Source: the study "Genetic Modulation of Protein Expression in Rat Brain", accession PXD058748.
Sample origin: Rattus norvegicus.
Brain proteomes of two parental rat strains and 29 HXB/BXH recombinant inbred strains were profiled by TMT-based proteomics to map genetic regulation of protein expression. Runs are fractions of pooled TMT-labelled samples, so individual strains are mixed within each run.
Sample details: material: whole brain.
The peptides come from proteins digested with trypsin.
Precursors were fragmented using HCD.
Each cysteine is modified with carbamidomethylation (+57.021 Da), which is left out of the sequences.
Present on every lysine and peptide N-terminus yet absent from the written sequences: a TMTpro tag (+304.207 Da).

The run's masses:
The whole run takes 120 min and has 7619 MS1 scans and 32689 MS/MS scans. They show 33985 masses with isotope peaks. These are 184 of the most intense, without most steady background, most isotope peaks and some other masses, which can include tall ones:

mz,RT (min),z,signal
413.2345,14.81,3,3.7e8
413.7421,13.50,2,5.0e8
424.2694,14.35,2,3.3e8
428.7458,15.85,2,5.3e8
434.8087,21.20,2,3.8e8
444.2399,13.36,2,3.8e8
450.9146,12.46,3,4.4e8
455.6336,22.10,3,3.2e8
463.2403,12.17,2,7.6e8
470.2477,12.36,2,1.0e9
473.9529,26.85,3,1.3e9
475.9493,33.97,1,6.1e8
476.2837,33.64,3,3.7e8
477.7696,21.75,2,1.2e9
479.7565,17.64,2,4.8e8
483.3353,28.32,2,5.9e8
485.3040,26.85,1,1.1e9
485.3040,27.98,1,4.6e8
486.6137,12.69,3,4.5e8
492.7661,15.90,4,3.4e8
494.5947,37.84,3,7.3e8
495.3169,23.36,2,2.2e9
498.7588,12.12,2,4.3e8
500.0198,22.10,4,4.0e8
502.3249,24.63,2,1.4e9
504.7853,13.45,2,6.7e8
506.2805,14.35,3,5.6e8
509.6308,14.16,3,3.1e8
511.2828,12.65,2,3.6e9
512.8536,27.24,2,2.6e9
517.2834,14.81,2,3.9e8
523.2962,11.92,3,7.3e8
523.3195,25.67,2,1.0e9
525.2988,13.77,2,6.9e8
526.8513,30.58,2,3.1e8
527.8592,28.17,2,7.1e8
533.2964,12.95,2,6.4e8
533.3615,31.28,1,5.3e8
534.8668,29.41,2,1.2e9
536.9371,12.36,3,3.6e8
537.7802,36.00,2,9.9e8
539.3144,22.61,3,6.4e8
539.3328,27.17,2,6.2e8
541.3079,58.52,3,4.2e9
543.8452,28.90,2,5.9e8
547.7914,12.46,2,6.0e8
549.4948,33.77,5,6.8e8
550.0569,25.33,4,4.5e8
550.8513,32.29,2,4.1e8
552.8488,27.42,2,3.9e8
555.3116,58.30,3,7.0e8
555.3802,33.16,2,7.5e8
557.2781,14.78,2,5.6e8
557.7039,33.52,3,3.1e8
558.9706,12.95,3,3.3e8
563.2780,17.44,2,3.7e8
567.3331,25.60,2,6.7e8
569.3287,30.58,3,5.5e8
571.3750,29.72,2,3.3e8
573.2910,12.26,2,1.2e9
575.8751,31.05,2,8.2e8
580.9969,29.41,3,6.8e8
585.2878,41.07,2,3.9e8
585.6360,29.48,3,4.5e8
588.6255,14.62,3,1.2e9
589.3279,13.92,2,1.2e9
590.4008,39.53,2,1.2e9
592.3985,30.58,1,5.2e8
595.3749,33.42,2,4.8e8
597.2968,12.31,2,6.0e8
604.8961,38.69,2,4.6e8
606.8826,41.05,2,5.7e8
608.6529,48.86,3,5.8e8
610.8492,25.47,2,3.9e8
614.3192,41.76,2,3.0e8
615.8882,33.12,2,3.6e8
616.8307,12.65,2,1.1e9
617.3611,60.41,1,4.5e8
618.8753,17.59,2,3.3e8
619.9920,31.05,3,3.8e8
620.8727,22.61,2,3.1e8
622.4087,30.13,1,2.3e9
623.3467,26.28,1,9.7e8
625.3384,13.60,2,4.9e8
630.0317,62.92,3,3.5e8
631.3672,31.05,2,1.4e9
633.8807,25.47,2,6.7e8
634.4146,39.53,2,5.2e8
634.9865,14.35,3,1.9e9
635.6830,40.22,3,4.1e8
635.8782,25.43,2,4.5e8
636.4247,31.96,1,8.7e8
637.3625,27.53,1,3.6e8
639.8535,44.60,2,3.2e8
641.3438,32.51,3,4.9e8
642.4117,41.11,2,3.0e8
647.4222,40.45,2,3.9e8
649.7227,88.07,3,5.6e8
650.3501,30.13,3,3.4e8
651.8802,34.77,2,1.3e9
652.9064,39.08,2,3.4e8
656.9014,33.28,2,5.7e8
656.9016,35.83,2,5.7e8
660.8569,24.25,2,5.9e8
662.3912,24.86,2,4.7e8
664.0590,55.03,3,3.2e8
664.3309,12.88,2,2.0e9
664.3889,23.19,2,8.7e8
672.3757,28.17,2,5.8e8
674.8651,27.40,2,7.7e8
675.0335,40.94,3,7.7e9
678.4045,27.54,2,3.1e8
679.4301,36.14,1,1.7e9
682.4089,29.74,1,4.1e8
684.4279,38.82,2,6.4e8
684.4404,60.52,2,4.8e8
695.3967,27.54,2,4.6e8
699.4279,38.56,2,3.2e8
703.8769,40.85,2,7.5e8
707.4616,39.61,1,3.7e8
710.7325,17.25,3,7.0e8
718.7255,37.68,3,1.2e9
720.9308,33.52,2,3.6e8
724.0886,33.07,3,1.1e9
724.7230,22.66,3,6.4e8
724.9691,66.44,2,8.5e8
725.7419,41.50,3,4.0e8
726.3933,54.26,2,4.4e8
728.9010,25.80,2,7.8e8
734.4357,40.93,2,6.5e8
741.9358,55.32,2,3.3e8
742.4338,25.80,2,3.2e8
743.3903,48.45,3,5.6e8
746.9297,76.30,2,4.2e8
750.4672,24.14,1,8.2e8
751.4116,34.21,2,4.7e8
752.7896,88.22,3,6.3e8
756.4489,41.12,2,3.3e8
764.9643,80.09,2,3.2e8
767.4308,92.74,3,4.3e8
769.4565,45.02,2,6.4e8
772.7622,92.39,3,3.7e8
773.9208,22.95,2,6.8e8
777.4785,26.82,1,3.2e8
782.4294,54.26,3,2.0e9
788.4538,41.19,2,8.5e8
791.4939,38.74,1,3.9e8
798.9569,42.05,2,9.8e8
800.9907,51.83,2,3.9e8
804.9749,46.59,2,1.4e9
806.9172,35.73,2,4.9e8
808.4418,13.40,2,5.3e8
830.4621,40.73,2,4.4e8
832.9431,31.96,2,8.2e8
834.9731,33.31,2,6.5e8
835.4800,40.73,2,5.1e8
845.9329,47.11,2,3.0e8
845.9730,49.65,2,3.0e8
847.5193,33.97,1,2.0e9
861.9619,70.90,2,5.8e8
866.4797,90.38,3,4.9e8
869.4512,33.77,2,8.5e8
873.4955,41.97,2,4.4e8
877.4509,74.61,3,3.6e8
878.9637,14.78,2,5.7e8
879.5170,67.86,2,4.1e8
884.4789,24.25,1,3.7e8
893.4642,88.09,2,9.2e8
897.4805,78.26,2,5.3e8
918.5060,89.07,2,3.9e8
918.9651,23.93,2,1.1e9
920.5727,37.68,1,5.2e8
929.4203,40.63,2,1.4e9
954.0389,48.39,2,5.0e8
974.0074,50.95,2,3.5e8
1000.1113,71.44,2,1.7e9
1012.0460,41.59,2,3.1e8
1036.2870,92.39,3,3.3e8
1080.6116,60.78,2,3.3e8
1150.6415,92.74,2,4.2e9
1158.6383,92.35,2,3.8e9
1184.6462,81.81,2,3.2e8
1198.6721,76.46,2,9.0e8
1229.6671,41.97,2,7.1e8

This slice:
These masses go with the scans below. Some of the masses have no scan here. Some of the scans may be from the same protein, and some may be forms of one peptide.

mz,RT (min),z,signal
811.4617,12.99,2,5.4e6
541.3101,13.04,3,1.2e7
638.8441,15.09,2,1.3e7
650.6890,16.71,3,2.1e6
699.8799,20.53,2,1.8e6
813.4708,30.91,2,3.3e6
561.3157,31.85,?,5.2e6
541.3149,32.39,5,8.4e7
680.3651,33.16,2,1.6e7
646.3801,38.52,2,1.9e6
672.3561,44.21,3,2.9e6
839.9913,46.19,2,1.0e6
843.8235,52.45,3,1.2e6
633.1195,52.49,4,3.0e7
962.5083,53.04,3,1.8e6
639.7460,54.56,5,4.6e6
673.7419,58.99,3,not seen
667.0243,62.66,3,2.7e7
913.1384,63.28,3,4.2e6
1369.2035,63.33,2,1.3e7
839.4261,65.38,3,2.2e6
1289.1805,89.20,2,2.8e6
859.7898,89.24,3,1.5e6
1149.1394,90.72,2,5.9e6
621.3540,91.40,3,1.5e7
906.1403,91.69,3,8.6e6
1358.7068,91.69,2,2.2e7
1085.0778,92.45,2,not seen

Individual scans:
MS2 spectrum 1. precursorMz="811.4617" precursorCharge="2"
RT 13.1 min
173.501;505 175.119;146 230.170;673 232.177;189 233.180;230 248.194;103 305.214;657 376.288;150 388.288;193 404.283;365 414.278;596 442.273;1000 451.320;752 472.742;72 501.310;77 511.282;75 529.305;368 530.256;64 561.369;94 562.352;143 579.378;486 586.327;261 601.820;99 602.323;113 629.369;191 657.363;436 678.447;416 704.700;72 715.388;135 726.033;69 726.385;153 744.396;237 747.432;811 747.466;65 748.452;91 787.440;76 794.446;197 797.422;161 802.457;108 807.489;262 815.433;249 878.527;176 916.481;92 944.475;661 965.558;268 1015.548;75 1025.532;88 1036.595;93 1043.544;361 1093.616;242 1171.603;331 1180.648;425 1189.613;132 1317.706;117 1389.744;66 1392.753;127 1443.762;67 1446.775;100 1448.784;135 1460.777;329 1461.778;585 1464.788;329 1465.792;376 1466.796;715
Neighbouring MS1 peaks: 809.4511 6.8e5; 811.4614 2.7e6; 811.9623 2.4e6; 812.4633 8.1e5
Labelled peaks: tag ion at 305.214, a1 at 414.278, b1 at 442.273, y1 at 451.320, b7++ at 472.742, a2 at 501.310, b2 at 529.305, y2-H2O at 561.369, y2-NH3 at 562.352, y2 at 579.378, b3 at 586.327, a4 at 629.369, b4 at 657.363, y3 at 678.447, b5-H2O at 726.385, b5 at 744.396, a6 at 787.440, b6-H2O at 797.422, parent-H2O++ at 802.457, y4 at 807.489, b6 at 815.433, y5 at 878.527, a7 at 916.481, b7 at 944.475, y6 at 965.558, a8 at 1015.548, b8-H2O at 1025.532, y7 at 1036.595, b8 at 1043.544, y8 at 1093.616, b9 at 1171.603, y9 at 1180.648
Best match: HSGASAEVQK
Estimated confidence: 0.99
Source protein: DnaJ homolog subfamily C member 7 (Dnajc7, A0A0G2K435)

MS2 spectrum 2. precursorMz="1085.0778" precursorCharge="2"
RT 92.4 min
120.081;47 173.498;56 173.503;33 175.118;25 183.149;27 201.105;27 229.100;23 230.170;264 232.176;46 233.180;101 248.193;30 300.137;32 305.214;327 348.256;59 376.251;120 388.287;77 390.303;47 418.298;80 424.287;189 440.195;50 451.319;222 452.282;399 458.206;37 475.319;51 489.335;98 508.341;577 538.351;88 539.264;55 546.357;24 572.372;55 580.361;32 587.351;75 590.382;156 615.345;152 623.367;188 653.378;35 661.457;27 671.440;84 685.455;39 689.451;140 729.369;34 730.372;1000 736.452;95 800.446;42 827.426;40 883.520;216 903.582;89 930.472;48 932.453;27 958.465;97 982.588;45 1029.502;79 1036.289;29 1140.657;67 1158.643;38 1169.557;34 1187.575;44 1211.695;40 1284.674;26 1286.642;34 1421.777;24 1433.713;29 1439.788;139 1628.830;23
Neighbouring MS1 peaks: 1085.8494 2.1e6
Labelled peaks: immonium F at 120.081, internal-PM-CO at 201.105, internal-PM at 229.100, internal-PMA at 300.137, tag ion at 305.214, a1 at 424.287, y1 at 451.319, b1 at 452.282, internal-PMAGT at 458.206, y2 at 508.341, a2 at 587.351, b2 at 615.345, y3 at 623.367, b3 at 730.372, y4 at 736.452, b4 at 827.426, y5 at 883.520, a5 at 930.472, b5 at 958.465, y6 at 982.588, b6 at 1029.502, y8 at 1140.657, b8-H2O at 1169.557, b8 at 1187.575, y9 at 1211.695, b9 at 1286.642, y11-H2O at 1421.777, b10 at 1433.713, y11 at 1439.788
Best match: FYDPMAGTVFLDGK
Estimated confidence: 0.99
Source protein: P-type phospholipid transporter (Abcb1a, A0A9K3Y745)

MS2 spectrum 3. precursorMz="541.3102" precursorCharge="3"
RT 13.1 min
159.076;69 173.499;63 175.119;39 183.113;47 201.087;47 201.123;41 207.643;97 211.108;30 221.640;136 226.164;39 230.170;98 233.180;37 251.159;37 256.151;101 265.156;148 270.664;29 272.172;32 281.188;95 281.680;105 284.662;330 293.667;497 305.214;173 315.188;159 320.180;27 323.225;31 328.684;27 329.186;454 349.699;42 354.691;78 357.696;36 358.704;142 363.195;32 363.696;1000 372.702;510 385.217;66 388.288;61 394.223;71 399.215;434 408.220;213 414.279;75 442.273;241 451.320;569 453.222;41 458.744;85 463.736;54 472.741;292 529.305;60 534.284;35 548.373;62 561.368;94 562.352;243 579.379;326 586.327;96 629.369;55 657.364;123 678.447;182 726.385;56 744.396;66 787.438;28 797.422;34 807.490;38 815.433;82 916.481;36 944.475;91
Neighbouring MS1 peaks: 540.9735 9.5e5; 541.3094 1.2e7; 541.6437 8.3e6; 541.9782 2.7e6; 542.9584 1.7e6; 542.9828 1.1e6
The same neutral mass as scan 1, in a different charge state and at about the same time. Recurring here: scan 1's b5, b6, b7, b7++, y1, y2, y3 and y4.
Labelled peaks: internal-AS at 159.076, internal-AE at 201.087, b1++ at 221.640, y1++ at 226.164, b2-H2O++ at 256.151, b2++ at 265.156, y2-NH3++ at 281.680, b3-H2O++ at 284.662, b3++ at 293.667, tag ion at 305.214, b4-H2O++ at 320.180, b4++ at 329.186, b5-H2O++ at 363.696, b5++ at 372.702, y9+++ at 394.223, b6-H2O++ at 399.215, b6++ at 408.220, a1 at 414.279, b1 at 442.273, y1 at 451.320, b7-H2O++ at 463.736, b7++ at 472.741, b2 at 529.305, y2-H2O at 561.368, y2-NH3 at 562.352, y2 at 579.379, b3 at 586.327, a4 at 629.369, b4 at 657.364, y3 at 678.447, b5-H2O at 726.385, b5 at 744.396, a6 at 787.438, b6-H2O at 797.422, y4 at 807.490, b6 at 815.433, a7 at 916.481, b7 at 944.475
Best match: HSGASAEVQK
Estimated confidence: 0.99
Source protein: DnaJ homolog subfamily C member 7 (Dnajc7, A0A0G2K435)

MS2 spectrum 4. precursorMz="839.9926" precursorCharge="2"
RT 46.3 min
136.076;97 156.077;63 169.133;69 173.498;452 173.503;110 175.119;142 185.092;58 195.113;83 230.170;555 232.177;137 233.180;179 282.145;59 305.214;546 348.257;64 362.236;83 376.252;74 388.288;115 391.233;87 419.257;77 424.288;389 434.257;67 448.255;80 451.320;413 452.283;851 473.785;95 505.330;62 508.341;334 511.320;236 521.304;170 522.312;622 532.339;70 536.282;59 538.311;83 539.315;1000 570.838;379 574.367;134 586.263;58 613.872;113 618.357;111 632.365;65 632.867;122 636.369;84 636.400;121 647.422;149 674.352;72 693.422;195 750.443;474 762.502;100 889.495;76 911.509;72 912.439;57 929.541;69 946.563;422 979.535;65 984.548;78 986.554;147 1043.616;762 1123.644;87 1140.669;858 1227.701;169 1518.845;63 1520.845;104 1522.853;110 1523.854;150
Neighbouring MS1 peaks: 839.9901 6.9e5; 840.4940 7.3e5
Labelled peaks: internal-SP at 185.092, internal-PP at 195.113, internal-SPP at 282.145, tag ion at 305.214, internal-PPPV at 391.233, a1 at 424.288, internal-PPPVG at 448.255, y1 at 451.320, b1 at 452.283, y7++ at 473.785, y2 at 508.341, a2 at 511.320, b2-H2O at 521.304, y8++ at 522.312, internal-PPVGGQ at 536.282, b2 at 539.315, y9++ at 570.838, b3-H2O at 618.357, b3 at 636.369, y3 at 636.400, y4 at 693.422, y5 at 750.443, b6 at 929.541, y7 at 946.563, b7 at 986.554, y8 at 1043.616, y9-NH3 at 1123.644, y9 at 1140.669, y10 at 1227.701
Best match: FSPPPVGGQGK
Estimated confidence: 0.99
Source protein: Protein TANC2 (Tanc2, F1LTE0)

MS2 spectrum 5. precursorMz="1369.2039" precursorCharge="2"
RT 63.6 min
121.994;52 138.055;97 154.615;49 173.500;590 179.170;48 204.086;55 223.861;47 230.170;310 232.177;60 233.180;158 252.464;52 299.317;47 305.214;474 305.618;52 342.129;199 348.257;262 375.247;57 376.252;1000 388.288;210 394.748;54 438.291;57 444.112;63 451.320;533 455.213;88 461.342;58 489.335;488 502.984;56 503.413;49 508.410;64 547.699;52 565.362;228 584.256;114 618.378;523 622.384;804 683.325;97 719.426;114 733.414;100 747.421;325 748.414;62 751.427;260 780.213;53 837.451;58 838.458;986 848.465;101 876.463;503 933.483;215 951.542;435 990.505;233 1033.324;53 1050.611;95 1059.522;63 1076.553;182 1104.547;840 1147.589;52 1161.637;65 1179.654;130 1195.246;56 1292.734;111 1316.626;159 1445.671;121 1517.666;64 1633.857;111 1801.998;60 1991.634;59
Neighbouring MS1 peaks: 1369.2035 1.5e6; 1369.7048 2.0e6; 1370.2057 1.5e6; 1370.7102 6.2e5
Labelled peaks: tag ion at 305.214, internal-PDE at 342.129, a1 at 348.257, b1 at 376.252, y1 at 451.320, internal-PDEI at 455.213, a2 at 461.342, b2 at 489.335, y2 at 565.362, internal-PDEIE at 584.256, b3 at 618.378, y3 at 622.384, internal-PDEIEV at 683.325, a4 at 719.426, y4-H2O at 733.414, b4 at 747.421, y4 at 751.427, y5 at 838.458, a5 at 848.465, b5 at 876.463, b6 at 933.483, y6 at 951.542, b7 at 990.505, y7 at 1050.611, a8 at 1076.553, b8 at 1104.547, y8-H2O at 1161.637, y8 at 1179.654, y9 at 1292.734, b10 at 1316.626, b11 at 1445.671, y12 at 1633.857
Best match: AIEEEGGNPDEIEVISEGNK
Estimated confidence: 0.99
Source protein: Scaffold attachment factor B1 (Safb, O88453)

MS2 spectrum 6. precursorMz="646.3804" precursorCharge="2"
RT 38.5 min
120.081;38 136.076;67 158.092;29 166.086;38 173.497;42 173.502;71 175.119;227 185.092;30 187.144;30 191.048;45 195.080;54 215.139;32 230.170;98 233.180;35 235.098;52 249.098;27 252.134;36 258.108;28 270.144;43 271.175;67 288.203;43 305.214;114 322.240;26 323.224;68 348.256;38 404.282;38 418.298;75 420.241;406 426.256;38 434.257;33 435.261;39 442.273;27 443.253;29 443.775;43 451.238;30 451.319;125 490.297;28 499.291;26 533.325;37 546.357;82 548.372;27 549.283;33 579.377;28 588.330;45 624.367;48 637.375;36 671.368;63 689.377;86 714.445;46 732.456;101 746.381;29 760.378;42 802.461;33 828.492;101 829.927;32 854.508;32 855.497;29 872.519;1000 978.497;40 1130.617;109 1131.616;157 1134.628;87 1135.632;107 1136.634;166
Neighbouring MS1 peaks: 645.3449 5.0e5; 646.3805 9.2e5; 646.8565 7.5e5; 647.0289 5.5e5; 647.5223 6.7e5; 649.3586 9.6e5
Labelled peaks: y1-NH3 at 158.092, y1 at 175.119, internal-TI-CO at 187.144, internal-TI at 215.139, internal-PAT-H2O at 252.134, internal-PAT at 270.144, y2-NH3 at 271.175, y2 at 288.203, tag ion at 305.214, b1 at 420.241, y4 at 490.297, b3 at 588.330, parent-H2O++ at 637.375, b4-H2O at 671.368, b4 at 689.377, b5 at 802.461, y8-H2O at 854.508, y8-NH3 at 855.497, y8 at 872.519
Best match: DPATITTLR
Estimated confidence: 0.99
Source protein: Serine/threonine-protein phosphatase 2A 55 kDa regulatory subunit B beta isoform (Ppp2r2b, P36877)

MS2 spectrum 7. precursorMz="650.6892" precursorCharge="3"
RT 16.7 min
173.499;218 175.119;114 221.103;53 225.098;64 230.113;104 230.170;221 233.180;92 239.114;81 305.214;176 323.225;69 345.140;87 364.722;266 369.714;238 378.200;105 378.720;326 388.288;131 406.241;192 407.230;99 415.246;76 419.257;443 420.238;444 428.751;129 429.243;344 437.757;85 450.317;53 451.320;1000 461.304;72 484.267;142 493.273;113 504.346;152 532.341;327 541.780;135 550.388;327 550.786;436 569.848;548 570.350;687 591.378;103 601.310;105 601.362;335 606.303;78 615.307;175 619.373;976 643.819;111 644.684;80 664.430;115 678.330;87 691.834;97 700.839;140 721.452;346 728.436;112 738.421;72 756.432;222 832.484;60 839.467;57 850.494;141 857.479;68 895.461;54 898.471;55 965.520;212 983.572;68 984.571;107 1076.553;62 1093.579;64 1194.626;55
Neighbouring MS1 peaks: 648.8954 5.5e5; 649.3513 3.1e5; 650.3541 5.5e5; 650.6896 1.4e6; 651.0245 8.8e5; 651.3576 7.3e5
Labelled peaks: internal-HT-H2O at 221.103, internal-SH at 225.098, internal-TQ at 230.113, internal-HT at 239.114, tag ion at 305.214, internal-TQD at 345.140, b4-H2O++ at 369.714, b4++ at 378.720, b1 at 419.257, b5-H2O++ at 420.238, b5++ at 429.243, y1 at 451.320, b6-H2O++ at 484.267, b6++ at 493.273, a2 at 504.346, b2 at 532.341, b7-H2O++ at 541.780, y2 at 550.388, b7++ at 550.786, a3 at 591.378, b3-H2O at 601.362, b8-H2O++ at 606.303, b8++ at 615.307, b3 at 619.373, b9++ at 643.819, parent-H2O+++ at 644.684, y3 at 664.430, b10-H2O++ at 691.834, b10++ at 700.839, y4 at 721.452, a4 at 728.436, b4-H2O at 738.421, b4 at 756.432, y5-H2O at 832.484, b5-H2O at 839.467, y5 at 850.494, b5 at 857.479, y6 at 965.520, y7-NH3 at 1076.553, y7 at 1093.579, y8 at 1194.626
Best match: NLSHTQDEGNVK
Estimated confidence: 0.99
Source protein: Uveal autoantigen with coiled-coil domains and ankyrin repeats (Uaca, A6J551)

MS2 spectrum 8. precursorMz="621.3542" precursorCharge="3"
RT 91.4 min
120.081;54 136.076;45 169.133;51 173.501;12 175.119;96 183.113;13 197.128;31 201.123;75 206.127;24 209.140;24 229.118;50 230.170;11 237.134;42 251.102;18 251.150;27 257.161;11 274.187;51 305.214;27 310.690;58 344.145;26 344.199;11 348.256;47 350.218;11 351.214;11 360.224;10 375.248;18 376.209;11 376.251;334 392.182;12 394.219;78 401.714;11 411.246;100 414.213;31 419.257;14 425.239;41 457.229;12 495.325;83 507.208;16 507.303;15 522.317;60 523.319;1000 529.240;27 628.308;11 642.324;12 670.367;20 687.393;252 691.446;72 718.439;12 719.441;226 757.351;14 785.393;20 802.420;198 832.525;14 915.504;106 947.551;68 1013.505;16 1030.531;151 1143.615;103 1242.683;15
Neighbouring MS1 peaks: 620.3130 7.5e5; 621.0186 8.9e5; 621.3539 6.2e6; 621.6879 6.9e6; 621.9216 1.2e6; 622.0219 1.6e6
Labelled peaks: immonium F at 120.081, immonium Y at 136.076, internal-PV-CO at 169.133, y1 at 175.119, internal-PV at 197.128, internal-LD-CO at 201.123, y3++ at 206.127, internal-HV-CO at 209.140, internal-LD at 229.118, internal-HV at 237.134, internal-LH at 251.150, y2-NH3 at 257.161, y2 at 274.187, tag ion at 305.214, internal-DID at 344.145, y5++ at 344.199, a1 at 348.256, internal-LHV at 350.218, b1 at 376.251, internal-IDY at 392.182, y3-NH3 at 394.219, y6++ at 401.714, y3 at 411.246, internal-YLH at 414.213, internal-PVLD at 425.239, internal-LDID at 457.229, a2 at 495.325, internal-DIDY at 507.208, y4-NH3 at 507.303, b2 at 523.319, internal-DYLH at 529.240, y11++ at 670.367, y5 at 687.393, a4 at 691.446, b4 at 719.441, y6-NH3 at 785.393, y6 at 802.420, b5 at 832.525, y7 at 915.504, b6 at 947.551, y8-NH3 at 1013.505, y8 at 1030.531, y9 at 1143.615, y10 at 1242.683
Best match: AFPVLDIDYLHVR
Estimated confidence: 0.99
Source protein: Sodium/hydrogen exchanger 1 (Slc9a1, P26431)

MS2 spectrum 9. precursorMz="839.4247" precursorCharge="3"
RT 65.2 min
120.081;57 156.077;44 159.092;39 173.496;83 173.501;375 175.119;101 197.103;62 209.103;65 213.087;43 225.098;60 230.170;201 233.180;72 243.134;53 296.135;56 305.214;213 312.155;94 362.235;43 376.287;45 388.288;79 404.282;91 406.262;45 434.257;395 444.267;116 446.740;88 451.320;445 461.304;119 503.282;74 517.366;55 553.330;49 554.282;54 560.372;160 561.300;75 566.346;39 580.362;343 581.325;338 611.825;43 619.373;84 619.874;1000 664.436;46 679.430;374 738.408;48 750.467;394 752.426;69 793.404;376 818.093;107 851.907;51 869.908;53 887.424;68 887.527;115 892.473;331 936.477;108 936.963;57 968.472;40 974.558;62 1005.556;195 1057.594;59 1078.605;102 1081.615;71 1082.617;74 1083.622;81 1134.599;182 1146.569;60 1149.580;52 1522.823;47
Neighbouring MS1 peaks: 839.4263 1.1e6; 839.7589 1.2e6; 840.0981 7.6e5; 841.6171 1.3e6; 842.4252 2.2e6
Labelled peaks: immonium F at 120.081, internal-SH-CO at 197.103, internal-HA at 209.103, internal-PD at 213.087, internal-SH at 225.098, internal-LE at 243.134, internal-SHA at 296.135, tag ion at 305.214, internal-PDV at 312.155, a1 at 406.262, b1 at 434.257, y5++ at 444.267, y1 at 451.320, a2 at 553.330, internal-PDVLE at 554.282, y7++ at 561.300, y2 at 580.362, b2 at 581.325, y8++ at 611.825, y3 at 679.430, y4 at 750.467, b4 at 793.404, parent-CH4SO+++ at 818.093, y5 at 887.527, b5 at 892.473, y14-CH4SO++ at 936.477, y14++ at 968.472, y6 at 974.558, b6 at 1005.556, y7-CH4SO at 1057.594, b7 at 1134.599
Best match: EFPDVLECTM[Oxidation]SHAVEK
Estimated confidence: 0.99
Source protein: Glutamate--cysteine ligase regulatory subunit (Gclm, P48508)

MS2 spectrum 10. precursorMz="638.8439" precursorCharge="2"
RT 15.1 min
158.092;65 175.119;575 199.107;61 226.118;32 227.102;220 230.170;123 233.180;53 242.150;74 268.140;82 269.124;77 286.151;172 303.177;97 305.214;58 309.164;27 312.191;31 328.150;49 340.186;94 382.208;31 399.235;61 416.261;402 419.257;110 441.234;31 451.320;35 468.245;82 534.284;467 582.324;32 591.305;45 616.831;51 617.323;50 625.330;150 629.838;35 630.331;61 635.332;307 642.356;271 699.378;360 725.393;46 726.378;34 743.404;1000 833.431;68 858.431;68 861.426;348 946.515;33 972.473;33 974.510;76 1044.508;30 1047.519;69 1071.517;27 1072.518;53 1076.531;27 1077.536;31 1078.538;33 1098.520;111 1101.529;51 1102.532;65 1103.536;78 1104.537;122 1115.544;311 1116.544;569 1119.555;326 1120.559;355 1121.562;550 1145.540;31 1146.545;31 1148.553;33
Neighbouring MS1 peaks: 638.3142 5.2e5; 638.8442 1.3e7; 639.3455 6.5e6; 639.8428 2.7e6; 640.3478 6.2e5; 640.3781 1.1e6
Labelled peaks: y1-NH3 at 158.092, y1 at 175.119, internal-TP at 199.107, internal-PE at 227.102, internal-IQ at 242.150, y2-NH3 at 286.151, y2 at 303.177, tag ion at 305.214, internal-TPE at 328.150, internal-PEI at 340.186, y3-NH3 at 399.235, y3 at 416.261, b1 at 419.257, internal-TPEI at 441.234, internal-PEIQ at 468.245, b2 at 534.284, b3-H2O at 617.323, y5-NH3 at 625.330, parent-H2O++ at 629.838, parent-NH3++ at 630.331, b3 at 635.332, y5 at 642.356, y6-H2O at 725.393, y6-NH3 at 726.378, y6 at 743.404, a5 at 833.431, y7 at 858.431, b5 at 861.426, a6 at 946.515, b6 at 974.510
Best match: NDTPEIQR
Estimated confidence: 0.99
Source protein: P-type phospholipid transporter (Abcb1a, A0A9K3Y745)

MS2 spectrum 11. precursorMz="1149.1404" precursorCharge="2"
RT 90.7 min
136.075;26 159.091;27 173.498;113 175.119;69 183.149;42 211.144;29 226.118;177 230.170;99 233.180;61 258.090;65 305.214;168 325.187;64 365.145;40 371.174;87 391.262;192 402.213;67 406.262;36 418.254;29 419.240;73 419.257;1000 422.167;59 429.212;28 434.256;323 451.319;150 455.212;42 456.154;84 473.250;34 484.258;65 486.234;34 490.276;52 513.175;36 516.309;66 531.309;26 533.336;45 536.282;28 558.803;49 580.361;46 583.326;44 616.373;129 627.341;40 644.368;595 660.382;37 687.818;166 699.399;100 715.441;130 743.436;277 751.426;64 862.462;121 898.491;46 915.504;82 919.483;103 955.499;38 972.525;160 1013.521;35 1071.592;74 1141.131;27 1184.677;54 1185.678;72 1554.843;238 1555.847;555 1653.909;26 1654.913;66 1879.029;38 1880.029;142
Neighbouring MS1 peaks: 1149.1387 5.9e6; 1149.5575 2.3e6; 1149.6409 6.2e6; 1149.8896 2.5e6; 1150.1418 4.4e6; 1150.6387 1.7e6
Labelled peaks: y1 at 175.119, internal-PQ at 226.118, internal-PC at 258.090, tag ion at 305.214, internal-PQV at 325.187, internal-PCI at 371.174, a1 at 391.262, y3-NH3 at 402.213, y3 at 419.240, b1 at 419.257, y4-NH3 at 473.250, internal-PCIL at 484.258, y4 at 490.276, b2 at 516.309, internal-PCILV at 583.326, a3 at 616.373, b3-NH3 at 627.341, b3 at 644.368, y6 at 660.382, a4 at 715.441, b4 at 743.436, y9 at 915.504, y10-NH3 at 955.499, y10 at 972.525, y11 at 1071.592, y12 at 1184.677, y12 M+1 at 1185.678, y15 at 1554.843, y16 at 1653.909, b16 at 1879.029
Best match: NPQVPCILVGPGTGIAPFR
Estimated confidence: 0.99
Source protein: Nitric oxide synthase 1 (Nos1, P29476)

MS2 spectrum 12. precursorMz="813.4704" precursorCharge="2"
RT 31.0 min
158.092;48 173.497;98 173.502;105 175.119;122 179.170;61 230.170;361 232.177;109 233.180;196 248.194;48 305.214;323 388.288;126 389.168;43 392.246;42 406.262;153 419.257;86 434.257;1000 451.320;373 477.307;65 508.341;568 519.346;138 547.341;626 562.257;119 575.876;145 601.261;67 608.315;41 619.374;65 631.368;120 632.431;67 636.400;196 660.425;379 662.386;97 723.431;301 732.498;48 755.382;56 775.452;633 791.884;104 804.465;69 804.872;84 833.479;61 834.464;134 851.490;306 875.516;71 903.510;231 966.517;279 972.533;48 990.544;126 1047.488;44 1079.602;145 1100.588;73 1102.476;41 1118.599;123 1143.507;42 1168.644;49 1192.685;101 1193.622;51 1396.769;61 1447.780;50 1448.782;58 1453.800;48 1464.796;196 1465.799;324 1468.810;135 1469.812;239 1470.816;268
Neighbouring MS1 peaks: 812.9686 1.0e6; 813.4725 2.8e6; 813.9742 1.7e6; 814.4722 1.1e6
Labelled peaks: tag ion at 305.214, a1 at 406.262, b1 at 434.257, y1 at 451.320, y2 at 508.341, a2 at 519.346, b2 at 547.341, y3-NH3 at 619.374, a3 at 632.431, y3 at 636.400, b3 at 660.425, y4 at 723.431, b4 at 775.452, parent-H2O++ at 804.465, y5-H2O at 833.479, y5-NH3 at 834.464, y5 at 851.490, a5 at 875.516, b5 at 903.510, y6 at 966.517, b6-H2O at 972.533, b6 at 990.544, y7 at 1079.602, b7-H2O at 1100.588, b7 at 1118.599, y8 at 1192.685
Best match: EIIDQSQGK
Estimated confidence: 0.99
Source protein: Sulfotransferase (Sult5a1, D4ADX9)

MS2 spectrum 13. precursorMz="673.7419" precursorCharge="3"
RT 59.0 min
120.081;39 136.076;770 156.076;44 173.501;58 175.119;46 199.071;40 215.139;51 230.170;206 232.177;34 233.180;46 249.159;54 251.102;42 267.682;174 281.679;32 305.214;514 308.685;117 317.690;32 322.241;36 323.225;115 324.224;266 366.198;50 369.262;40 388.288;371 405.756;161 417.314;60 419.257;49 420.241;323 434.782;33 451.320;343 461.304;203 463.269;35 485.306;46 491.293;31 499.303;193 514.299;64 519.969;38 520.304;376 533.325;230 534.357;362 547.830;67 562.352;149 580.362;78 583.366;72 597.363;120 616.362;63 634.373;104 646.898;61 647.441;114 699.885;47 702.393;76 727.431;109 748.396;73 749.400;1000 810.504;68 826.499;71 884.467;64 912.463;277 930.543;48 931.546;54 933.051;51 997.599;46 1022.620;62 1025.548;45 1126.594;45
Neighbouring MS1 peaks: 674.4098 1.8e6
Labelled peaks: immonium F at 120.081, y2-H2O++ at 281.679, tag ion at 305.214, b1++ at 369.262, b2++ at 434.782, y1 at 451.320, b3++ at 499.303, b4++ at 547.830, y2-H2O at 562.352, y2 at 580.362, b5++ at 597.363, b6++ at 646.898, y3 at 727.431, y4 at 826.499, b3 at 997.599, y6 at 1022.620
Best match: KMEPVVFEK
Estimated confidence: 0.99
Source protein: Small ArfGAP2 (Smap2, A0A8J8XM71)

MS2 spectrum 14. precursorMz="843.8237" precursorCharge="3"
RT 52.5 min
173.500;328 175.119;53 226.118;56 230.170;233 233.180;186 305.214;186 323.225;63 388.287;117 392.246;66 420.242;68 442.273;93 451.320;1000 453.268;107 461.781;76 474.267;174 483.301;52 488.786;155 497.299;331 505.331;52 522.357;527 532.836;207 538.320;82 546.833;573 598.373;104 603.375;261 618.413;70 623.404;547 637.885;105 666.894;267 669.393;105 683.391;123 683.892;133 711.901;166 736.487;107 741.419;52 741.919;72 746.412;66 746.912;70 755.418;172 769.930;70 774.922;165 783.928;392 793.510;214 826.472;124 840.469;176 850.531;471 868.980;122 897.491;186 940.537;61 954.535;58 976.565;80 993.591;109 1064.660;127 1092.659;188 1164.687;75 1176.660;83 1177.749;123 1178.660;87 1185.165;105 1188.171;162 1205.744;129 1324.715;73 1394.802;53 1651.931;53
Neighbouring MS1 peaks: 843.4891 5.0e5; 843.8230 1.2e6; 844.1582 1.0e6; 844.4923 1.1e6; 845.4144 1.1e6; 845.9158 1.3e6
Labelled peaks: internal-PQ at 226.118, tag ion at 305.214, b1 at 442.273, y1 at 451.320, b5-NH3++ at 453.268, b5++ at 461.781, b6-NH3++ at 488.786, b6++ at 497.299, y2-NH3 at 505.331, y2 at 522.357, b7-NH3++ at 538.320, b7++ at 546.833, b2 at 598.373, b8++ at 603.375, y3 at 623.404, b9++ at 683.391, b9++ M+1 at 683.892, b10++ at 711.901, y4 at 736.487, b11-H2O++ at 746.412, b11-H2O++ M+1 at 746.912, b11++ at 755.418, b12-H2O++ at 774.922, b12++ at 783.928, y5 at 793.510, b13++ at 840.469, y6 at 850.531, b14++ at 868.980, b15++ at 897.491, b6-NH3 at 976.565, b6 at 993.591, a7 at 1064.660, b7 at 1092.659, y10 at 1164.687, a8 at 1177.749, b8 at 1205.744, y11 at 1324.715
Best match: HRPQVAVICGSGLGGLTAK
Estimated confidence: 0.99
Source protein: Purine nucleoside phosphorylase (Pnp, P85973)

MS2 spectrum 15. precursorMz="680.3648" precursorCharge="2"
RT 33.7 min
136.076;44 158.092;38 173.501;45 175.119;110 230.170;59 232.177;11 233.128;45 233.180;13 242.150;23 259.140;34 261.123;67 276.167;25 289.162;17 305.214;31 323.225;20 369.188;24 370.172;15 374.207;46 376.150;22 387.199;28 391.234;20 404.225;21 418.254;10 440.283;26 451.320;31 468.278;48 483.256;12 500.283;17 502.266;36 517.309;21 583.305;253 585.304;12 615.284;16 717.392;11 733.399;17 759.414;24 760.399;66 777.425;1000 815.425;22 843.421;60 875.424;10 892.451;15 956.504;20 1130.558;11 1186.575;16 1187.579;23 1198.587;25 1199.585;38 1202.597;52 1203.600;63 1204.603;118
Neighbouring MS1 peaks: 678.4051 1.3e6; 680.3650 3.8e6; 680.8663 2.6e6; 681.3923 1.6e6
Labelled peaks: immonium Y at 136.076, y1-NH3 at 158.092, y1 at 175.119, internal-PY-CO at 233.128, internal-LQ at 242.150, y2-NH3 at 259.140, internal-PY at 261.123, y2 at 276.167, tag ion at 305.214, internal-PYL at 374.207, internal-DPY at 376.150, y3-NH3 at 387.199, y3 at 404.225, a1 at 440.283, b1 at 468.278, y4-NH3 at 500.283, internal-PYLQ at 502.266, y4 at 517.309, b2 at 583.305, y6-H2O at 759.414, y6-NH3 at 760.399, y6 at 777.425, a4 at 815.425, b4 at 843.421, y7-NH3 at 875.424, y7 at 892.451, b5 at 956.504
Best match: YDPYLQTR
Estimated confidence: 0.99
Source protein: Elongator complex protein 3 (Elp3, D4ACM1)

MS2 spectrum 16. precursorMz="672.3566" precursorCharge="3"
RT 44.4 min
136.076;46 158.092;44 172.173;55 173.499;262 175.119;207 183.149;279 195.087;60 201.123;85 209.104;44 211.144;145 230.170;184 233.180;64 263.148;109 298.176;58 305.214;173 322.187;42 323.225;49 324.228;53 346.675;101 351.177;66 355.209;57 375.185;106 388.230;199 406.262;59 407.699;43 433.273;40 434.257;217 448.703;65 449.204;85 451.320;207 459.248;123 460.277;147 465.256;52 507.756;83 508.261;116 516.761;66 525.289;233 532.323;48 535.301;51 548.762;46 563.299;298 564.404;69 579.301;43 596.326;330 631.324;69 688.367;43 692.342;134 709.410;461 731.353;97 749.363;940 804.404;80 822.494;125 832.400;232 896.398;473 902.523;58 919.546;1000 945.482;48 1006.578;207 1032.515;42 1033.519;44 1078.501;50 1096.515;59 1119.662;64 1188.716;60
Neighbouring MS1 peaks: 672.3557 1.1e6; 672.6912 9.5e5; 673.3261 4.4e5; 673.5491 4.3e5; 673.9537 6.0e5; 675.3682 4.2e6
Labelled peaks: y1-NH3 at 158.092, y1 at 175.119, internal-PI-CO at 183.149, internal-HG at 195.087, internal-LS at 201.123, internal-AH at 209.104, internal-PI at 211.144, y5++ at 263.148, internal-LSP at 298.176, tag ion at 305.214, internal-LAH at 322.187, internal-PIL at 324.228, internal-HGGV at 351.177, y7++ at 355.209, y4 at 388.230, a1 at 406.262, b1 at 434.257, y9++ at 460.277, y5-NH3 at 508.261, y5 at 525.289, internal-PILAH at 532.323, a2 at 535.301, b2 at 563.299, y6-NH3 at 579.301, y6 at 596.326, b3 at 692.342, y7 at 709.410, b4-H2O at 731.353, b4 at 749.363, y8 at 822.494, b5-CH4SO at 832.400, b5 at 896.398, y9-NH3 at 902.523, y9 at 919.546, b6-CH4SO at 945.482, y10 at 1006.578, b7-CH4SO at 1032.515, b7-CH4SO M+1 at 1033.519, b7-H2O at 1078.501, b7 at 1096.515, y11 at 1119.662
Best match: EEEGM[Oxidation]LSPILAHGGVR
Estimated confidence: 0.99
Source protein: AP-1 complex subunit mu-1 (Ap1m1, Q32Q06)

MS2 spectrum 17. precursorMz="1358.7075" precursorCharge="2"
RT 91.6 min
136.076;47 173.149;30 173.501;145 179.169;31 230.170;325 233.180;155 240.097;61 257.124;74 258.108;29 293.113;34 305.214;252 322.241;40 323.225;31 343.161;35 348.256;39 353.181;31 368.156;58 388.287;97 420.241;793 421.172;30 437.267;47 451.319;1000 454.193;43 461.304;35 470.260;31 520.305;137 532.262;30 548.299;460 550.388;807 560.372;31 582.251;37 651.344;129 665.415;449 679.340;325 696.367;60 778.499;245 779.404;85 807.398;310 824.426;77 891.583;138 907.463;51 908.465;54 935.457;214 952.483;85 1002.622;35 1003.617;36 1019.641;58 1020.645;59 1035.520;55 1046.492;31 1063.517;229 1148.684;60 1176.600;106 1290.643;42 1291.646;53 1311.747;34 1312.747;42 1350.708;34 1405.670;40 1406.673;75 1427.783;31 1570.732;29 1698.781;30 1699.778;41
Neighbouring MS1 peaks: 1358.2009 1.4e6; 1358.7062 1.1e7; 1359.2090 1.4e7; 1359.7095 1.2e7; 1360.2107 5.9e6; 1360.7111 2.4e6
Labelled peaks: immonium Y at 136.076, internal-EQ-H2O at 240.097, internal-QQ at 257.124, internal-EQ at 258.108, internal-YE at 293.113, tag ion at 305.214, internal-LND at 343.161, b1 at 420.241, internal-YEQ at 421.172, y1 at 451.319, internal-QLLD at 470.260, a2 at 520.305, b2 at 548.299, y2 at 550.388, a3 at 651.344, y3 at 665.415, b3 at 679.340, y4 at 778.499, a4 at 779.404, b4 at 807.398, y5 at 891.583, a5 at 907.463, a5 M+1 at 908.465, b5 at 935.457, y6-NH3 at 1002.622, y6-NH3 M+1 at 1003.617, y6 at 1019.641, y6 M+1 at 1020.645, a6 at 1035.520, b6-NH3 at 1046.492, b6 at 1063.517, y7 at 1148.684, b7 at 1176.600, b8 at 1290.643, b8 M+1 at 1291.646, y8 at 1311.747, y8 M+1 at 1312.747, b9 at 1405.670
Best match: DQMQQQLNDYEQLLDVK
Estimated confidence: 0.99
Source protein: Lamin-B1 (Lmnb1, P70615)

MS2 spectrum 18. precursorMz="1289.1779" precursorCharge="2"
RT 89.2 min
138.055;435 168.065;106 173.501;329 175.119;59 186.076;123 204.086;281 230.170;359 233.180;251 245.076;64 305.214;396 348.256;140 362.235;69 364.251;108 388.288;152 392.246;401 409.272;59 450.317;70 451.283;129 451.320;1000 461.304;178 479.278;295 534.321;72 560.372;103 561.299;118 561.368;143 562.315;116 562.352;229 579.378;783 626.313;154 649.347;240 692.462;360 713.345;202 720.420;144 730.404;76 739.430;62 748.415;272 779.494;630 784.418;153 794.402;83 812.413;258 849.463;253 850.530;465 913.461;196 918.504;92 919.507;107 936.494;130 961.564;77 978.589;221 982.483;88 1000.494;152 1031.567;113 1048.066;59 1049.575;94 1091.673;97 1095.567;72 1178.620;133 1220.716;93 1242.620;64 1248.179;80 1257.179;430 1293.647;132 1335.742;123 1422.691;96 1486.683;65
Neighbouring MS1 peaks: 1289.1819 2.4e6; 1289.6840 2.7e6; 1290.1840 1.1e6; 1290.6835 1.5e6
Labelled peaks: internal-ED at 245.076, tag ion at 305.214, a1 at 364.251, b1 at 392.246, a2 at 451.283, y1 at 451.320, b2 at 479.278, y2-H2O at 561.368, b3-CH4SO at 562.315, y2-NH3 at 562.352, y2 at 579.378, b3 at 626.313, b4-CH4SO at 649.347, y3 at 692.462, b4 at 713.345, b5-CH4SO at 748.415, y4 at 779.494, a5 at 784.418, b5-H2O at 794.402, b5 at 812.413, b6-CH4SO at 849.463, y5 at 850.530, b6 at 913.461, b7-CH4SO at 936.494, y6-NH3 at 961.564, y6 at 978.589, b7-H2O at 982.483, b7 at 1000.494, b8-CH4SO at 1049.575, y7 at 1091.673, b8-H2O at 1095.567, b9-CH4SO at 1178.620, y8 at 1220.716, b9 at 1242.620, parent-CH4SO++ at 1257.179, b10-CH4SO at 1293.647, y9 at 1335.742, b11-CH4SO at 1422.691, b11 at 1486.683
Best match: SSM[Oxidation]SVTSLEDELQASIQK
Estimated confidence: 0.99
Source protein: Sidoreflexin (Sfxn1, A0A8I6AC07)

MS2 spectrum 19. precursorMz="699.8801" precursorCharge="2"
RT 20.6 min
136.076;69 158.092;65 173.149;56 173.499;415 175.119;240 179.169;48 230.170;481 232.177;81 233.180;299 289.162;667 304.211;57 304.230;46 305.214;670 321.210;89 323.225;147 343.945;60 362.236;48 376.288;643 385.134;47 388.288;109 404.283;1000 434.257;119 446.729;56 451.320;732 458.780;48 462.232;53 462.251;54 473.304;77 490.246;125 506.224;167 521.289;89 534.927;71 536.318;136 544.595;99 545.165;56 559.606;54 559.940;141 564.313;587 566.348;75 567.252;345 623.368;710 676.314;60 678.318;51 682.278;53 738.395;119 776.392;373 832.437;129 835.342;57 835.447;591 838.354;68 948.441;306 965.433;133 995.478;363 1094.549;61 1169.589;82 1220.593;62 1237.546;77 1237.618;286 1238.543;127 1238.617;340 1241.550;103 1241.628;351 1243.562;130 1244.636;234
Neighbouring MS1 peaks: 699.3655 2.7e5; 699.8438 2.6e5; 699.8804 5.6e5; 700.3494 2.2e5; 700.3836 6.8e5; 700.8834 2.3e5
Labelled peaks: tag ion at 305.214, a1 at 376.288, internal-PDGD at 385.134, b1 at 404.283, y1 at 451.320, a2 at 536.318, b2 at 564.313, y2 at 566.348, y3 at 623.368, y4 at 738.395, b4 at 776.392, y5 at 835.447, b6 at 948.441, y6 at 995.478
Best match: VCPDGDK
Estimated confidence: 0.99
Source protein: Zinc finger CCCH-type containing 7B (Zc3h7b, A0ABK0L6W0)

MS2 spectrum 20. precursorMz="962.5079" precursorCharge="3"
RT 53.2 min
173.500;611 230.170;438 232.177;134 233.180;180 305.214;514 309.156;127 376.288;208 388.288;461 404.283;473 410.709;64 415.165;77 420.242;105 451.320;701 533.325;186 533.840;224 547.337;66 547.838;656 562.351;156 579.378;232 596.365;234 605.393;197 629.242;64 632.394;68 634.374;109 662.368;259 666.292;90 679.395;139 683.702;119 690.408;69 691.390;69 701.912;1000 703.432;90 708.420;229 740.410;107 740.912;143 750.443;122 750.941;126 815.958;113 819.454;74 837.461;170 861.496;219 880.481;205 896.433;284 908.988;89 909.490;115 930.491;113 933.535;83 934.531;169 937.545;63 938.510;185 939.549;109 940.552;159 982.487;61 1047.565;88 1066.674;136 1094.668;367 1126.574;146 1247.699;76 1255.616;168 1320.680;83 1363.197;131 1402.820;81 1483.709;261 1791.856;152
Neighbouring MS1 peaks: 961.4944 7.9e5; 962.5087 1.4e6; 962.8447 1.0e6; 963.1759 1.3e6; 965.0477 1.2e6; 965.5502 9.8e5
Labelled peaks: tag ion at 305.214, internal-PPN at 309.156, a1 at 376.288, b1 at 404.283, internal-PMEG at 415.165, y1 at 451.320, b2 at 533.325, b4++ at 547.838, y2-NH3 at 562.351, y2 at 579.378, b5++ at 596.365, a3 at 634.374, b3 at 662.368, internal-PPNPME at 666.292, y3-H2O at 690.408, y3-NH3 at 691.390, b7++ at 701.912, y3 at 708.420, b8++ at 750.443, b8++ M+1 at 750.941, b9++ at 815.958, y4-H2O at 819.454, y4 at 837.461, b10++ at 880.481, y13++ at 896.433, b11++ at 908.988, b11++ M+1 at 909.490, y5 at 938.510, a4 at 1066.674, b4 at 1094.668, y7 at 1126.574, y8 at 1255.616, b7 at 1402.820, y10 at 1483.709, y13 at 1791.856
Best match: VEEKPPNPMEGMTEEQK
Estimated confidence: 0.99
Source protein: Chaperone Ric-8A (Ric8a, Q80ZG1)

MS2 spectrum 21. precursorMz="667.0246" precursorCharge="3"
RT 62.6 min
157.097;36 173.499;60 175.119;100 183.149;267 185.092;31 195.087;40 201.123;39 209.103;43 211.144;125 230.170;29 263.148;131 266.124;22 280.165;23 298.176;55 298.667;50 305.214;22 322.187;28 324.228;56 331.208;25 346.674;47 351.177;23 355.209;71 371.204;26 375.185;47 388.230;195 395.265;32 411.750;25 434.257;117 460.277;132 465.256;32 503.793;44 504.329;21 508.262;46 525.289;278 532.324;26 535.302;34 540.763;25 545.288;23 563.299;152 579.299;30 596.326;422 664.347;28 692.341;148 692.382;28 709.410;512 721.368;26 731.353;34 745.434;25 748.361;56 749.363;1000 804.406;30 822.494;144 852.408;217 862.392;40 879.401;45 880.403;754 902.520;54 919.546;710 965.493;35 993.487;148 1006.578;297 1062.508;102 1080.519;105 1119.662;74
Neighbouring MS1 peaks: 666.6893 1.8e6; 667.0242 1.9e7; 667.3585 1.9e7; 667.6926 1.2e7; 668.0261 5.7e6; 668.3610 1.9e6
Compared with scan 16, the neutral mass is about 16.00 Da lighter. Recurring here: scan 16's y6, y7, y7++, y8, y9, y9++, y10 and y11. Moved by the same mass: that scan's b5 to 880.403, b7 to 1080.519.
Labelled peaks: internal-GV at 157.097, y1 at 175.119, internal-PI-CO at 183.149, internal-SP at 185.092, internal-HG at 195.087, internal-LS at 201.123, internal-AH at 209.103, internal-PI at 211.144, y5++ at 263.148, internal-AHG at 266.124, internal-LSP-H2O at 280.165, internal-LSP at 298.176, y6++ at 298.667, tag ion at 305.214, internal-LAH at 322.187, internal-PIL at 324.228, y3 at 331.208, internal-HGGV at 351.177, y7++ at 355.209, y4-NH3 at 371.204, y4 at 388.230, internal-PILA at 395.265, y8++ at 411.750, b1 at 434.257, y9++ at 460.277, y10++ at 503.793, y5-NH3 at 508.262, y5 at 525.289, internal-PILAH at 532.324, a2 at 535.302, b2-H2O at 545.288, b2 at 563.299, y6-NH3 at 579.299, y6 at 596.326, a3 at 664.347, b3 at 692.341, y7-NH3 at 692.382, y7 at 709.410, a4 at 721.368, b4-H2O at 731.353, b4 at 749.363, y8 at 822.494, a5 at 852.408, b5-H2O at 862.392, b5 at 880.403, y9-NH3 at 902.520, y9 at 919.546, a6 at 965.493, b6 at 993.487, y10 at 1006.578, b7-H2O at 1062.508, b7 at 1080.519, y11 at 1119.662
Best match: EEEGMLSPILAHGGVR
Estimated confidence: 0.99
Source protein: AP-1 complex subunit mu-1 (Ap1m1, Q32Q06)

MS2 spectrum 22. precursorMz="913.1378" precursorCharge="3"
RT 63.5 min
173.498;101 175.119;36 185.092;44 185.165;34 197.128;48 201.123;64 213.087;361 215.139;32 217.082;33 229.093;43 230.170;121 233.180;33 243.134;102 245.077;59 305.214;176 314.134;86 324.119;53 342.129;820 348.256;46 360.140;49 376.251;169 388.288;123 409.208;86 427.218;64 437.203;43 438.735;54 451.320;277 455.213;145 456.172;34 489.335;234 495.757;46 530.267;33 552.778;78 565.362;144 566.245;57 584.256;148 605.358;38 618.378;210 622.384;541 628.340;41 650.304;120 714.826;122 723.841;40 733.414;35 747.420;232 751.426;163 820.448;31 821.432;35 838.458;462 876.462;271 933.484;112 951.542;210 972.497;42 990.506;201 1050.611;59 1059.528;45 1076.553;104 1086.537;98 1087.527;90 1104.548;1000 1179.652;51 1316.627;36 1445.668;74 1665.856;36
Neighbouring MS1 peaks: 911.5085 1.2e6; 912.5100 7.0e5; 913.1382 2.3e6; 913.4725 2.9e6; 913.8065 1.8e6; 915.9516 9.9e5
The same neutral mass as scan 5, at another charge and at about the same time. Shared peaks include scan 5's y1, y2, y3, y4, y5, y6, y7 and y8.
Labelled peaks: internal-PD-CO at 185.092, internal-IS at 201.123, internal-PD at 213.087, internal-IE-CO at 215.139, internal-SE at 217.082, internal-GGN at 229.093, internal-IE at 243.134, internal-DE at 245.077, tag ion at 305.214, internal-PDE-H2O at 324.119, internal-PDE at 342.129, a1 at 348.256, b1 at 376.251, y1 at 451.320, internal-PDEI at 455.213, internal-NPDE at 456.172, b2 at 489.335, y2 at 565.362, internal-PDEIE at 584.256, y3-NH3 at 605.358, b3 at 618.378, y3 at 622.384, y4-H2O at 733.414, b4 at 747.420, y4 at 751.426, y5-H2O at 820.448, y5-NH3 at 821.432, y5 at 838.458, b5 at 876.462, b6 at 933.484, y6 at 951.542, b7-H2O at 972.497, b7 at 990.506, y7 at 1050.611, a8 at 1076.553, b8-H2O at 1086.537, b8-NH3 at 1087.527, b8 at 1104.548, y8 at 1179.652, b10 at 1316.627, b11 at 1445.668
Best match: AIEEEGGNPDEIEVISEGNK
Estimated confidence: 0.99
Source protein: Scaffold attachment factor B1 (Safb, O88453)

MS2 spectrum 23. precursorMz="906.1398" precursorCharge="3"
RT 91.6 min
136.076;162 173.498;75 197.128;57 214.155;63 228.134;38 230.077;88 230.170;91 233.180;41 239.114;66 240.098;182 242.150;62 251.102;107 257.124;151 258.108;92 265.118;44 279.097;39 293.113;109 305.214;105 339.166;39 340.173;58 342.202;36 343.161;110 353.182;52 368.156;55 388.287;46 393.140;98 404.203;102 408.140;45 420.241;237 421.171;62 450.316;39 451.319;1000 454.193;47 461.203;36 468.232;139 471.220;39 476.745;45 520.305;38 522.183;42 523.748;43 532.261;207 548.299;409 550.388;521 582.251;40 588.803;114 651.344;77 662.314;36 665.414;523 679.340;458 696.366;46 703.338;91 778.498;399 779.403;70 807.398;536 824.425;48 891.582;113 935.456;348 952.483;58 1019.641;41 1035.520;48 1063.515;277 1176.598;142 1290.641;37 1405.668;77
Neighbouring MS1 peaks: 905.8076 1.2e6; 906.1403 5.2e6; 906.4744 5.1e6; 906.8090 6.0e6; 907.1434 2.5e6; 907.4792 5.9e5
The same neutral mass as scan 17, in a different charge state and at about the same time. Recurring here: that scan's b8, b9, y1, y2, y3, y4, y5 and y6.
Labelled peaks: immonium Y at 136.076, internal-QL-CO at 214.155, internal-LN at 228.134, internal-ND at 230.077, internal-EQ-H2O at 240.098, internal-QL at 242.150, internal-DY-CO at 251.102, internal-QQ at 257.124, internal-EQ at 258.108, internal-YE-CO at 265.118, internal-DY at 279.097, internal-YE at 293.113, tag ion at 305.214, internal-LLD at 342.202, internal-LND at 343.161, internal-NDY at 393.140, internal-DYE at 408.140, b1 at 420.241, internal-YEQ at 421.171, y1 at 451.319, internal-QLND at 471.220, a2 at 520.305, internal-NDYE at 522.183, b2 at 548.299, y2 at 550.388, a3 at 651.344, b3-NH3 at 662.314, y3 at 665.414, b3 at 679.340, y4 at 778.498, a4 at 779.403, b4 at 807.398, y5 at 891.582, b5 at 935.456, y6 at 1019.641, a6 at 1035.520, b6 at 1063.515, b7 at 1176.598, b8 at 1290.641, b9 at 1405.668
Best match: DQMQQQLNDYEQLLDVK
Estimated confidence: 0.99
Source protein: Lamin-B1 (Lmnb1, P70615)

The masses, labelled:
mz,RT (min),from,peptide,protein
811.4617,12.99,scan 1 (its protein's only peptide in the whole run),HSGASAEVQK,Dnajc7 (rests on one peptide)
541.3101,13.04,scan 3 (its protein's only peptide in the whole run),HSGASAEVQK,Dnajc7 (rests on one peptide)
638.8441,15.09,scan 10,NDTPEIQR,Abcb1a
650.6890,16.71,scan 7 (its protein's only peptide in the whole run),NLSHTQDEGNVK,Uaca (rests on one peptide)
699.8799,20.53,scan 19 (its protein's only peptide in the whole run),VCPDGDK,Zc3h7b (rests on one peptide)
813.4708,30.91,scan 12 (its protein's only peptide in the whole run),EIIDQSQGK,Sult5a1 (rests on one peptide)
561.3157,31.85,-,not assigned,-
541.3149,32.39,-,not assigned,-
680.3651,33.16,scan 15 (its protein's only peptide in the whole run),YDPYLQTR,Elp3 (rests on one peptide)
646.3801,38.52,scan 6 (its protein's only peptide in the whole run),DPATITTLR,Ppp2r2b (rests on one peptide)
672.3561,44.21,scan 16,EEEGM[Oxidation]LSPILAHGGVR,Ap1m1
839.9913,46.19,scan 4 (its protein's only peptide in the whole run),FSPPPVGGQGK,Tanc2 (rests on one peptide)
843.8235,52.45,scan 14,HRPQVAVICGSGLGGLTAK,Pnp
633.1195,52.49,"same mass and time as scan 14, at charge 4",HRPQVAVICGSGLGGLTAK,Pnp
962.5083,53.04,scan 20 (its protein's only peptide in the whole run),VEEKPPNPMEGMTEEQK,Ric8a (rests on one peptide)
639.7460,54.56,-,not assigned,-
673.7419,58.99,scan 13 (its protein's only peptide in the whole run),KMEPVVFEK,Smap2 (rests on one peptide)
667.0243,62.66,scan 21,EEEGMLSPILAHGGVR,Ap1m1
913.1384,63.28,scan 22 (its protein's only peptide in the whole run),AIEEEGGNPDEIEVISEGNK,Safb (rests on one peptide)
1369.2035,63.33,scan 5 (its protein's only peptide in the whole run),AIEEEGGNPDEIEVISEGNK,Safb (rests on one peptide)
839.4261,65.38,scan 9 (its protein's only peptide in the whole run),EFPDVLECTM[Oxidation]SHAVEK,Gclm (rests on one peptide)
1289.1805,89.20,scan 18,SSM[Oxidation]SVTSLEDELQASIQK,Sfxn1
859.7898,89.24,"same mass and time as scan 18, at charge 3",SSM[Oxidation]SVTSLEDELQASIQK,Sfxn1
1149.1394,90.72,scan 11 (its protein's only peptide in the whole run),NPQVPCILVGPGTGIAPFR,Nos1 (rests on one peptide)
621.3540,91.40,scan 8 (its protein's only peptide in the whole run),AFPVLDIDYLHVR,Slc9a1 (rests on one peptide)
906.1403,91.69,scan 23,DQMQQQLNDYEQLLDVK,Lmnb1
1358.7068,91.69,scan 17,DQMQQQLNDYEQLLDVK,Lmnb1
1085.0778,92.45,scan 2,FYDPMAGTVFLDGK,Abcb1a

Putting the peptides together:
- Scans 2 and 10: 2 peptides of P-type phospholipid transporter (Abcb1a, A0A9K3Y745). These scans cover residues 734-741 and 1078-1091 of its 1272 residues.